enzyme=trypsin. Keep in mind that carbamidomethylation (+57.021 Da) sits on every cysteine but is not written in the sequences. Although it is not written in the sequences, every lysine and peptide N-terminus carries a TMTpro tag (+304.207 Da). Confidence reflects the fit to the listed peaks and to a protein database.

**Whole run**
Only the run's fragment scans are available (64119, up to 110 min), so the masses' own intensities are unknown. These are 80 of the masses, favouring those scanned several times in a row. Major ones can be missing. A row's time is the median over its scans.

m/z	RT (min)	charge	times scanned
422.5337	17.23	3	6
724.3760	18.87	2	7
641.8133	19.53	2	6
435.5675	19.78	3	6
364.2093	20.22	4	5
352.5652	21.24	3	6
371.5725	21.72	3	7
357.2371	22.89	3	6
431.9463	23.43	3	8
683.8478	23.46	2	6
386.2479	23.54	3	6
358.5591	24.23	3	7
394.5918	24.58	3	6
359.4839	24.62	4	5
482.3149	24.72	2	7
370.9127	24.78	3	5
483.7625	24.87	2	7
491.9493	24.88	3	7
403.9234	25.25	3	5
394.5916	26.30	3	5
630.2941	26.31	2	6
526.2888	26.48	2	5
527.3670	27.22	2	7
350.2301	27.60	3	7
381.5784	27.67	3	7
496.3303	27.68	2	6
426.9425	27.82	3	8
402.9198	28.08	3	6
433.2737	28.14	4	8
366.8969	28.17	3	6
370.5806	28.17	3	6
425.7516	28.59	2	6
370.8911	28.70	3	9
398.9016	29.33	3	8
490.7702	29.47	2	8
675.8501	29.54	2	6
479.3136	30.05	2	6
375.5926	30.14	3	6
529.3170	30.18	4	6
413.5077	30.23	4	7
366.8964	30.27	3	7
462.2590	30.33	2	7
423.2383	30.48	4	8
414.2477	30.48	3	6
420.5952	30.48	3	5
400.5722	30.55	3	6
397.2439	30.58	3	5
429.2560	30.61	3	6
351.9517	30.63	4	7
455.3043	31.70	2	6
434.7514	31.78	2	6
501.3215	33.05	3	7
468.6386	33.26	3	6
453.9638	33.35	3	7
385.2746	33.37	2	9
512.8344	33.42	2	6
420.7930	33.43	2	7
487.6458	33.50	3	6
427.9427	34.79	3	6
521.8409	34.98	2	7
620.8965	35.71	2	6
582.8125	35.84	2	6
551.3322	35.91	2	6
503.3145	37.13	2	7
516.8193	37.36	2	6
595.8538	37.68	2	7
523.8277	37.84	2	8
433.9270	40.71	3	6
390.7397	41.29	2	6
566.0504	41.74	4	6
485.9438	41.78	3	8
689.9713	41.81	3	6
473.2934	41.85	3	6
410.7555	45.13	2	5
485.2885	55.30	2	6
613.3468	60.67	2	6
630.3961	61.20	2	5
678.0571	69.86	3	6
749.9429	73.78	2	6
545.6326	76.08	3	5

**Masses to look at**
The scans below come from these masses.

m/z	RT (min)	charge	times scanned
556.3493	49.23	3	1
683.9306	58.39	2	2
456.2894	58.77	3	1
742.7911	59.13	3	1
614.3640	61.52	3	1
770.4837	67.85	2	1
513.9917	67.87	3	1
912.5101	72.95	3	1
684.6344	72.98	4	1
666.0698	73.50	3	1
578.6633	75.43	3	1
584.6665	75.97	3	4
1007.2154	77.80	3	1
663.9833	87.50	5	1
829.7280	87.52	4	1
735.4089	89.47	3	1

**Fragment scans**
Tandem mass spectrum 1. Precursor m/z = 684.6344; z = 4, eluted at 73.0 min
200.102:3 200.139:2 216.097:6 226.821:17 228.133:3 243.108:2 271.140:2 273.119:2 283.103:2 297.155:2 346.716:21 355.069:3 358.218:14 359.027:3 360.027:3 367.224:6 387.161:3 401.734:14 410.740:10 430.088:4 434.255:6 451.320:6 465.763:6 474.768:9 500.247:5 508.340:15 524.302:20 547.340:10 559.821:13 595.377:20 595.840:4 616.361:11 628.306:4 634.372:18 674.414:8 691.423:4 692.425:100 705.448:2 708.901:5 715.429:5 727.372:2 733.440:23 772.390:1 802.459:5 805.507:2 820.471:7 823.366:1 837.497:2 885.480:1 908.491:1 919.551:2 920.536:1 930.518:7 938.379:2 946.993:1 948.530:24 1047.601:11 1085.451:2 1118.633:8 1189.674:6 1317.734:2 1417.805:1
Candidate peptides: {"EISVSQVAAQVGASGQNIPSGK": "secure"}
Assigned peaks: 692.425: y4, 948.530: b6, 733.440: b4, 346.716: y4^2, 595.377: y3, 634.372: b3, 508.340: y2, 1047.601: b7, 616.361: b3-H2O, 547.340: b2, 1118.633: b8, 674.414: y4-H2O, 820.471: b5, 930.518: b6-H2O, 216.097: internal SQ, 434.255: b1, 451.320: y1, 1189.674: b9, 715.429: b4-H2O, 802.459: b5-H2O, 387.161: internal SGQN, 200.102: internal AQ, 228.133: internal QV, 271.140: internal AAQ, 919.551: y6, 1317.734: b10, 200.139: internal QV-CO, 805.507: y5, 243.108: internal QN, 705.448: a4, 273.119: internal SGQ, 920.536: a6

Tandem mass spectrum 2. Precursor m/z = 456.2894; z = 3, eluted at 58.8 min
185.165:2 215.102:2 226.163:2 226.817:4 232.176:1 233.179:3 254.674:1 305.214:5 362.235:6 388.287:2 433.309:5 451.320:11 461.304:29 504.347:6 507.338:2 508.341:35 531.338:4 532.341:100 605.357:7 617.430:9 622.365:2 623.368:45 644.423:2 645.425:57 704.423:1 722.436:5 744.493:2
Candidate peptides: {"GVALVDGK": "secure"}
Assigned peaks: 532.341: b3, 645.425: b4, 623.368: y3, 508.341: y2, 461.304: b2, 451.320: y1, 617.430: a4, 605.357: y3-H2O, 362.235: b1, 504.347: a3, 305.214: whole tag, 722.436: y4, 433.309: a2, 215.102: internal VD, 226.163: y1^2, 744.493: b5, 704.423: y4-H2O, 254.674: y2^2

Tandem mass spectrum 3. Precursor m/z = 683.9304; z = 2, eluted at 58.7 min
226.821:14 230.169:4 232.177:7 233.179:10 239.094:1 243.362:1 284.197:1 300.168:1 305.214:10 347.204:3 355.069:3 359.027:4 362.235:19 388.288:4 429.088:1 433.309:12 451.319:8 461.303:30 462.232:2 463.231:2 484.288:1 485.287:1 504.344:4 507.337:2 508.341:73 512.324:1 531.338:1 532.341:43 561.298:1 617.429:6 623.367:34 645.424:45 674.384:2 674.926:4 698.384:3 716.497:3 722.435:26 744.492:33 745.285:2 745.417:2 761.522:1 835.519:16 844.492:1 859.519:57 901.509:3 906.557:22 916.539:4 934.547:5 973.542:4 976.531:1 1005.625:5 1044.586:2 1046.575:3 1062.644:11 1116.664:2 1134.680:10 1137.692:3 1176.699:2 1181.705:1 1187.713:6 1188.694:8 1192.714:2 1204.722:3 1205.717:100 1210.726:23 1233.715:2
The same neutral mass as scan 2, in a different charge state and at about the same time. Shared peaks include that scan's b2, b3, b4, b5, y1, y2, y3 and y4.
Candidate peptides: {"GVALVDGK": "secure"}
Assigned peaks: 508.341: y2, 859.519: b6, 645.424: b4, 532.341: b3, 623.367: y3, 744.492: b5, 461.303: b2, 722.435: y4, 906.557: y6, 362.235: b1, 835.519: y5, 433.309: a2, 305.214: whole tag, 451.319: y1, 617.429: a4, 1005.625: y7, 674.926: precursor-H2O^2, 916.539: b7, 504.344: a3, 716.497: a5, 284.197: internal VAL

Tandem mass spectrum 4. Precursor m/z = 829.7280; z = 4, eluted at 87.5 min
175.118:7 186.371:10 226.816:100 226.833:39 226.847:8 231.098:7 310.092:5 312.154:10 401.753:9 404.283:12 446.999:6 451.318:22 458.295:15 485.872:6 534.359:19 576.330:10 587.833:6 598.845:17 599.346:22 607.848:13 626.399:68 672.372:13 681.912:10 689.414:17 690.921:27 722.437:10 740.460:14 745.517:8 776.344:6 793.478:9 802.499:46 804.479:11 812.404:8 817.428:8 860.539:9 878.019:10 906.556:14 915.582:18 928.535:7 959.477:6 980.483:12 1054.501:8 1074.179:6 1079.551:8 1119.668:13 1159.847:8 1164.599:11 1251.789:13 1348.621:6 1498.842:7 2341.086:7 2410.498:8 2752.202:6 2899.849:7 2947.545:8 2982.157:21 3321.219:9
Candidate peptides: {"VGDILIDTTEVTFQVEPSPSKK": "secure"}
Assigned peaks: 626.399: y6^2, 802.499: b5, 690.921: y7^2, 451.318: y1, 534.359: y4^2, 915.582: b6, 689.414: b4, 740.460: y8^2, 1251.789: y6, 404.283: b1, 804.479: y9^2, 878.019: y10^2, 576.330: b3, 681.912: y7-H2O^2, 928.535: y11^2

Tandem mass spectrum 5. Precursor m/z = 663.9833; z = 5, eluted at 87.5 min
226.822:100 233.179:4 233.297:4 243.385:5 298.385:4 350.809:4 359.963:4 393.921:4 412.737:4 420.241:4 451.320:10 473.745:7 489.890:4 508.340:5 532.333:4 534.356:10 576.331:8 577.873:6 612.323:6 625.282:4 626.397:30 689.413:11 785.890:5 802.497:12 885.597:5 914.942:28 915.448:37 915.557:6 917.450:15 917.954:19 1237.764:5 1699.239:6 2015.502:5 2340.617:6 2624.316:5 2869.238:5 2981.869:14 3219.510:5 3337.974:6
The same neutral mass as scan 4, at another charge and at about the same time. The peaks in common include scan 4's b3, b4, b5, y1, y4^2 and y6^2.
Candidate peptides: {"VGDILIDTTEVTFQVEPSPSKK": "probable"}
Assigned peaks: 626.397: y6^2, 802.497: b5, 689.413: b4, 451.320: y1, 534.356: y4^2, 576.331: b3, 577.873: y5^2

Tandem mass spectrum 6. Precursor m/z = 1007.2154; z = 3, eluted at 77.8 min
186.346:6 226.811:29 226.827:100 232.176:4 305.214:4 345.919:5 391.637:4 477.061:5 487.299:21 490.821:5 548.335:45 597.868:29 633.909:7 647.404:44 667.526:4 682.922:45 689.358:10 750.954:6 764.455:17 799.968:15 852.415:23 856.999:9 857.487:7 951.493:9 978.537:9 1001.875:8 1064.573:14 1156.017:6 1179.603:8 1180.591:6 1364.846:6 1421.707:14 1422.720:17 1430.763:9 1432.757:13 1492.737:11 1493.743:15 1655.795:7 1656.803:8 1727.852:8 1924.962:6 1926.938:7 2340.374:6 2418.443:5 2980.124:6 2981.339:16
Candidate peptides: {"SKGVDVVAYANQDLVYSDLAAGR": "secure"}
Assigned peaks: 548.335: b5^2, 682.922: b8^2, 647.404: b7^2, 597.868: b6^2, 852.415: y8, 487.299: y5, 1422.720: y13 M+1, 764.455: b9^2, 1493.743: y14 M+1, 799.968: b10^2, 1064.573: y10, 1421.707: y13, 1492.737: y14, 689.358: y7, 978.537: b13^2, 856.999: b11^2, 951.493: y9, 1656.803: y15 M+1, 1179.603: y11, 1655.795: y15, 1924.962: y18, 1364.846: b8, 490.821: b4^2, 305.214: whole tag

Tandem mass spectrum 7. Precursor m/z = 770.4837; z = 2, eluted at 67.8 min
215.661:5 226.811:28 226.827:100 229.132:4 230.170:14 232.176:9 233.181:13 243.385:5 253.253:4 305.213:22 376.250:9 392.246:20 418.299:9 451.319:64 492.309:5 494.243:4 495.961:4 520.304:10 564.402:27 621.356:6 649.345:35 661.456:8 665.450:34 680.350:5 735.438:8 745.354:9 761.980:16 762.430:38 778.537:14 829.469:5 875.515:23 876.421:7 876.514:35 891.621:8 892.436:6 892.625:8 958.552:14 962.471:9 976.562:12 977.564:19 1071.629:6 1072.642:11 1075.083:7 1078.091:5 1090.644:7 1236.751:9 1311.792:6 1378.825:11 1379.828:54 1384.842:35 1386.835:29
Candidate peptides: {"SQELLTIK": "secure"}
Assigned peaks: 451.319: y1, 762.430: b4, 649.345: b3, 665.450: y3, 564.402: y2, 875.515: b5, 305.213: whole tag, 392.246: b1, 778.537: y4, 958.552: b6-H2O, 976.562: b6, 520.304: b2, 892.625: y5 M+1, 891.621: y5, 621.356: a3, 1071.629: b7-H2O, 492.309: a2

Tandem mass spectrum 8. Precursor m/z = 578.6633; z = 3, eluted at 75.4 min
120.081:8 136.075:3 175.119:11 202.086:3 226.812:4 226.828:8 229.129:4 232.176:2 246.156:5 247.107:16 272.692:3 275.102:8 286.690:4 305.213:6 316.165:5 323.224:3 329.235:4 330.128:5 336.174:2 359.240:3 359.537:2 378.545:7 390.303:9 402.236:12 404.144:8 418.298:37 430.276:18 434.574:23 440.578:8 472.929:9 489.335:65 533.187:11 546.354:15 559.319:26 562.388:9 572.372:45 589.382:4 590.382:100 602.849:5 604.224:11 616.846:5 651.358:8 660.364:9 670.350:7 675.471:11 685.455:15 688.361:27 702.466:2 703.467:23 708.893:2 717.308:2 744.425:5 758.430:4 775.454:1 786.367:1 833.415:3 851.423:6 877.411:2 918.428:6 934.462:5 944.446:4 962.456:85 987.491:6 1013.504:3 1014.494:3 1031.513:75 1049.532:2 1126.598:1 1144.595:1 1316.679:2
Candidate peptides: {"LATLPT[-18.0106]YEEAIAR": "probable"}
Assigned peaks: 590.382: b3, 1031.513: y9, 489.335: b2, 572.372: b3-H2O, 418.298: b1, 688.361: y6, 559.319: y5, 703.467: b4, 430.276: y4, 247.107: internal T[-18.0106]Y, 685.455: b4-H2O, 175.119: y1, 675.471: a4, 562.388: a3, 390.303: a1, 670.350: y6-H2O, 851.423: y7, 305.213: whole tag, 934.462: y8, 246.156: y2, 330.128: internal EEA, 229.129: y2-NH3, 359.240: y3, 1013.504: y9-H2O, 136.075: immonium Y, 1014.494: y9-NH3, 833.415: y7-H2O, 336.174: y6-NH3^2, 1316.679: y12, 1144.595: y10

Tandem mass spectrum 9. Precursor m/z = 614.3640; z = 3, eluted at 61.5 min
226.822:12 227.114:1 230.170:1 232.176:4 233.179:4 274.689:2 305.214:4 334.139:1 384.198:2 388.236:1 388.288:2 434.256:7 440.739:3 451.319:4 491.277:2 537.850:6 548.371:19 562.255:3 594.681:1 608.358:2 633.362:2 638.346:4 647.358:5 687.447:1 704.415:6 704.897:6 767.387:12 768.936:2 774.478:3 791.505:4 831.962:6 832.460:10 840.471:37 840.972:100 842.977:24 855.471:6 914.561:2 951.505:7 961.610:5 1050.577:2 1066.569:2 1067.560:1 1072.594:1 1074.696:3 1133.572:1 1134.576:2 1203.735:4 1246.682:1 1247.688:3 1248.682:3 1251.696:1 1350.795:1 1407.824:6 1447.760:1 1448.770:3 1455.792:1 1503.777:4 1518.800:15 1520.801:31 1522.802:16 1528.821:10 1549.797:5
Candidate peptides: {"EGFELAVSRPK": "secure"}
Assigned peaks: 548.371: y2, 767.387: b4, 951.505: b6, 434.256: b1, 704.415: y10^2, 1407.824: y10, 537.850: y7^2, 647.358: b9^2, 961.610: y6, 451.319: y1, 791.505: y4, 1203.735: y8, 305.214: whole tag, 638.346: b3, 1074.696: y7, 774.478: y4-NH3, 491.277: b2, 1050.577: b7, 274.689: y2^2, 608.358: precursor-H2O^3, 687.447: y3-NH3, 1350.795: y9, 334.139: internal GFE

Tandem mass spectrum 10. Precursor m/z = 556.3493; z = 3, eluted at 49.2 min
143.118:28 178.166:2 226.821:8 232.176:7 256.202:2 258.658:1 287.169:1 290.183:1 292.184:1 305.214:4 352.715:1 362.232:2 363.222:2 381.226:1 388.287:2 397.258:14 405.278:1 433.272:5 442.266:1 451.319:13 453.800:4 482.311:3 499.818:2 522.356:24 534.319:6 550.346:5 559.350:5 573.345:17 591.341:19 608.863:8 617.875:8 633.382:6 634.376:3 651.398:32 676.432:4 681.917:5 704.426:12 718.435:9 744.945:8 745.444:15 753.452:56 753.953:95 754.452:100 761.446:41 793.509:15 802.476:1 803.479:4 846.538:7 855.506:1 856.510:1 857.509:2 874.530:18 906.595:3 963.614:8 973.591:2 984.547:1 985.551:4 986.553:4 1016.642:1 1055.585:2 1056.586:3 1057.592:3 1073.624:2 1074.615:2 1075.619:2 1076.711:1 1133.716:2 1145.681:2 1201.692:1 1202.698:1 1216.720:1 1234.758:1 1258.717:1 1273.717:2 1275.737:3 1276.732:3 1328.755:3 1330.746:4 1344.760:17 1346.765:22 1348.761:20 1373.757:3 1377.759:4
Candidate peptides: {"QTVAQTGLLK": "probable"}
Assigned peaks: 451.319: y1, 704.426: b4, 963.614: y6, 534.319: b2, 633.382: b3, 550.346: precursor-H2O^3, 433.272: b1, 676.432: a4, 305.214: whole tag, 482.311: y6^2, 1133.716: y8, 1016.642: y7-H2O, 405.278: a1, 1234.758: y9, 1216.720: b9

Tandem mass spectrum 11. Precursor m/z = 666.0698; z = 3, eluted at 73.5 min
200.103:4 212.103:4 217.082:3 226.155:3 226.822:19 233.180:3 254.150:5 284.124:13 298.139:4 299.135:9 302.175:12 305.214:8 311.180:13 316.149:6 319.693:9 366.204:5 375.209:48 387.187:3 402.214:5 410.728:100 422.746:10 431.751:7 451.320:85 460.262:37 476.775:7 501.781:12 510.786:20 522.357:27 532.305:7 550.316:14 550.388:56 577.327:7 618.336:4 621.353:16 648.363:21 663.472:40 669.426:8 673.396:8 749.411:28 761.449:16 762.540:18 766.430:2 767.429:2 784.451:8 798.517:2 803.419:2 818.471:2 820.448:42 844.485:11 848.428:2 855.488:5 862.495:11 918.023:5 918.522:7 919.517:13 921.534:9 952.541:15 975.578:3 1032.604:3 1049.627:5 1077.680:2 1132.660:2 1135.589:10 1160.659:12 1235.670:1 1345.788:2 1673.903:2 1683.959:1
Candidate peptides: {"SASAQAVTDVVLVK": "secure"}
Assigned peaks: 451.320: y1, 550.388: y2, 820.448: b6, 663.472: y3, 749.411: b5, 762.540: y4, 621.353: b4, 550.316: b3, 919.517: b7, 1135.589: b9, 305.214: whole tag, 532.305: b3-H2O, 316.149: internal VTD, 298.139: internal VTD-H2O, 387.187: internal AVTD, 1077.680: y7, 803.419: b6-NH3
Probably co-isolated: AGSGALTLGQPNSPGVPADFAK/4 at m/z 666.62, with 522.357: y2, 577.327: b4, 648.363: b5, 669.426: y3, 761.449: b6, 784.451: y4, 855.488: y5, 862.495: b7, 952.541: y6, 975.578: b8, 1032.604: b9, 1160.659: b10

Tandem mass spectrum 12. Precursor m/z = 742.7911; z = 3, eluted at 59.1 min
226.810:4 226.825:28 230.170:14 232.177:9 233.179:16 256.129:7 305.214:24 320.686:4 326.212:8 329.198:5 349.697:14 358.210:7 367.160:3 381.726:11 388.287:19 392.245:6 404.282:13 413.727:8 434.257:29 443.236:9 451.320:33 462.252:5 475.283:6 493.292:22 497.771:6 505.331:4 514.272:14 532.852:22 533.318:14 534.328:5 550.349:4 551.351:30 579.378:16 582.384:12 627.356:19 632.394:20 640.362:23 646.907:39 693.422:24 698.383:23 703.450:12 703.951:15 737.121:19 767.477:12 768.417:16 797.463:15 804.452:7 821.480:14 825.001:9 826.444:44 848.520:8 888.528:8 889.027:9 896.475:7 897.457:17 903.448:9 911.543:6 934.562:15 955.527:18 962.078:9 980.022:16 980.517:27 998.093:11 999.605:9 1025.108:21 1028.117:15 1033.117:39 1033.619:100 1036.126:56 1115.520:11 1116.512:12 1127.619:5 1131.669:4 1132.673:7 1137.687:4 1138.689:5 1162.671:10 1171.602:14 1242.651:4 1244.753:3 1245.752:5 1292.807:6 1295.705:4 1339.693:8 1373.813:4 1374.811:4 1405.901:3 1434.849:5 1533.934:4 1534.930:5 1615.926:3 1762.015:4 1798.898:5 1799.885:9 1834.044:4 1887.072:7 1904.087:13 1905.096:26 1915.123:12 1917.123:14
Candidate peptides: {"EVVKVELQNQK": "secure"}
Assigned peaks: 646.907: b6^2, 451.320: y1, 434.257: b1, 693.422: y3, 305.214: whole tag, 532.852: b4^2, 632.394: b3, 737.121: precursor-NH3^3, 579.378: y2, 703.951: b7^2 M+1, 934.562: y5, 821.480: y4, 582.384: b5^2, 703.450: b7^2, 767.477: b8^2, 1162.671: y7, 889.027: b10^2 M+1, 888.528: b10^2, 804.452: y4-NH3, 1292.807: b6, 505.331: a2, 1405.901: b7

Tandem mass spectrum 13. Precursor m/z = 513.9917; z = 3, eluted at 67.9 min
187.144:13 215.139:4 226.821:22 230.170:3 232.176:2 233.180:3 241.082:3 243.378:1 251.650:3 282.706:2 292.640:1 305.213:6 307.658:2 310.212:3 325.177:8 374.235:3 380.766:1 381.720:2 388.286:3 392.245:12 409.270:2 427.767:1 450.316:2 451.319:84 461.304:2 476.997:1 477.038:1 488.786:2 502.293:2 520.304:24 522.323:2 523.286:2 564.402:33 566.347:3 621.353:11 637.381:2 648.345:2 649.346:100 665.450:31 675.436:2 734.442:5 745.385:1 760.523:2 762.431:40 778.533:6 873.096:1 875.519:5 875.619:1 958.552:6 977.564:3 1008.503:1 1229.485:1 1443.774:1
The same neutral mass as scan 7, in a different charge state and at about the same time. The peaks in common include that scan's b2, b3, b4, b5, y1, y2, y3 and y4.
Candidate peptides: {"SQELLTIK": "secure"}
Assigned peaks: 649.346: b3, 451.319: y1, 762.431: b4, 564.402: y2, 665.450: y3, 520.304: b2, 187.144: internal LT-CO, 392.245: b1, 621.353: a3, 778.533: y4, 958.552: b6-H2O, 305.213: whole tag, 875.519: b5, 215.139: internal LT, 566.347: y7-NH3^2, 282.706: y2^2, 760.523: y4-H2O, 502.293: b2-H2O, 380.766: y4-H2O^2

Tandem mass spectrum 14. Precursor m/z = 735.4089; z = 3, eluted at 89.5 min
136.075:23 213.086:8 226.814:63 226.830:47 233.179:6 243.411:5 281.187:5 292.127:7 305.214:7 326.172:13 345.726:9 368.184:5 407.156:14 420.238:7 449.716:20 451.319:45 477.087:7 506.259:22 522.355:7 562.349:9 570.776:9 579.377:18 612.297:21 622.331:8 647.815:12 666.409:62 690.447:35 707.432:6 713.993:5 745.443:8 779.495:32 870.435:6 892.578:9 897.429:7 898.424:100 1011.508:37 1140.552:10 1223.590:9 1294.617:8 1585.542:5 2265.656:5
Candidate peptides: {"DWEYIETAILSQK": "secure"}
Assigned peaks: 898.424: b4, 666.409: y3, 451.319: y1, 1011.508: b5, 779.495: y4, 136.075: immonium Y, 579.377: y2, 1140.552: b6, 562.349: y2-NH3, 1223.590: b7-H2O, 892.578: y5, 1294.617: b8-H2O, 305.214: whole tag, 420.238: b1, 870.435: a4

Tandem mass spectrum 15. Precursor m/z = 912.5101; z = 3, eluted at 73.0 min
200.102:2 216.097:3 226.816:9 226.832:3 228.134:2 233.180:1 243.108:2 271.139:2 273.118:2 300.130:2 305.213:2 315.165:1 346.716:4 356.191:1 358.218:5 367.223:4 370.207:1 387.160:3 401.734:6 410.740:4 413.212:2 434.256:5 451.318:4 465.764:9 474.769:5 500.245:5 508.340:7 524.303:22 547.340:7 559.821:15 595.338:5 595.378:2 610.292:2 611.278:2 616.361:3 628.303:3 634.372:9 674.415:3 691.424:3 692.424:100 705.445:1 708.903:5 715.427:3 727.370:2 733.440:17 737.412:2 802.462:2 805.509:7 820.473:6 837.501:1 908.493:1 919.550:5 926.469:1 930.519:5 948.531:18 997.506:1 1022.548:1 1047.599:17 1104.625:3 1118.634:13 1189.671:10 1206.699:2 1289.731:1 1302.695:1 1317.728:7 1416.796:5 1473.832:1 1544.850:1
The same neutral mass as scan 1, at another charge and at about the same time. Recurring here: scan 1's b9, b10, y1, y2, y4, y4^2, y5 and y6.
Candidate peptides: {"EISVSQVAAQVGASGQNIPSGK": "secure"}
Assigned peaks: 692.424: y4, 524.303: y7^2, 948.531: b6, 1047.599: b7, 733.440: b4, 1118.634: b8, 1189.671: b9, 634.372: b3, 1317.728: b10, 508.340: y2, 547.340: b2, 805.509: y5, 820.473: b5, 930.519: b6-H2O, 434.256: b1, 919.550: y6, 1416.796: b11, 346.716: y4^2, 451.318: y1, 715.427: b4-H2O, 216.097: internal SQ, 616.361: b3-H2O, 1104.625: y8, 674.415: y4-H2O, 387.160: internal SGQN, 271.139: internal AAQ, 802.462: b5-H2O, 305.213: whole tag, 413.212: internal GQNI, 200.102: internal AQ, 300.130: internal GQN, 273.118: internal SGQ, 243.108: internal QN, 228.134: internal QV, 1473.832: b12, 356.191: internal QNI, 370.207: internal QVAA, 315.165: internal VSQ, 1544.850: b13, 1289.731: a10, 1302.695: y11-NH3, 705.445: a4

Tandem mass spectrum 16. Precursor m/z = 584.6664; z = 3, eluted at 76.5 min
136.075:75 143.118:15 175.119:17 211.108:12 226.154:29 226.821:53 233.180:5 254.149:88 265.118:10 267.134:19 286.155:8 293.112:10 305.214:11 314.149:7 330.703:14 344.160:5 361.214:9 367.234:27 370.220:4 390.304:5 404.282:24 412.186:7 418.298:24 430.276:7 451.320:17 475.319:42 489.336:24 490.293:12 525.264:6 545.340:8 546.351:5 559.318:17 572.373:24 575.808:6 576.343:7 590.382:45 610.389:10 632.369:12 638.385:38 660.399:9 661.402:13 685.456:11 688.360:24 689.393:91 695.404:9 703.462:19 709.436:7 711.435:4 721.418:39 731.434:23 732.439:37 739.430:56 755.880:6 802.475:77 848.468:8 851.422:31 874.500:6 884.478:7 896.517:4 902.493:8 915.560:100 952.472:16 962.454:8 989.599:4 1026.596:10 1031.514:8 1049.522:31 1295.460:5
Relative to scan 8, this peptide measures about 18.01 Da heavier. The peaks in common include that scan's b2, b3, b4, y1, y4, y5, y6 and y7. Moved by the same mass: scan 8's y8 to 952.472, y9 to 1049.522.
Candidate peptides: {"LATLPTYEEAIAR": "secure"}
Assigned peaks: 136.075: immonium Y, 590.382: b3, 851.422: y7, 1049.522: y9, 418.298: b1, 572.373: b3-H2O, 688.360: y6, 489.336: b2, 703.462: b4, 175.119: y1, 559.318: y5, 952.472: y8, 685.456: b4-H2O, 305.214: whole tag, 1031.514: y9-H2O, 430.276: y4, 525.264: y9^2, 390.304: a1

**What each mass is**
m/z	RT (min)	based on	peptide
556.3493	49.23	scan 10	QTVAQTGLLK
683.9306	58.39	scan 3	GVALVDGK
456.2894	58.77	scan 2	GVALVDGK
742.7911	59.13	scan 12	EVVKVELQNQK
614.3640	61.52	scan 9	EGFELAVSRPK
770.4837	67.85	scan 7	SQELLTIK
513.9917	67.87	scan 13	SQELLTIK
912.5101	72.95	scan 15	EISVSQVAAQVGASGQNIPSGK
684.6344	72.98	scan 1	EISVSQVAAQVGASGQNIPSGK
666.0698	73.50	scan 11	SASAQAVTDVVLVK
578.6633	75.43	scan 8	LATLPT[-18.0106]YEEAIAR
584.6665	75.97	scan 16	LATLPTYEEAIAR
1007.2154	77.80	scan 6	SKGVDVVAYANQDLVYSDLAAGR
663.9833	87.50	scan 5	VGDILIDTTEVTFQVEPSPSKK
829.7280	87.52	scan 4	VGDILIDTTEVTFQVEPSPSKK
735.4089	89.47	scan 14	DWEYIETAILSQK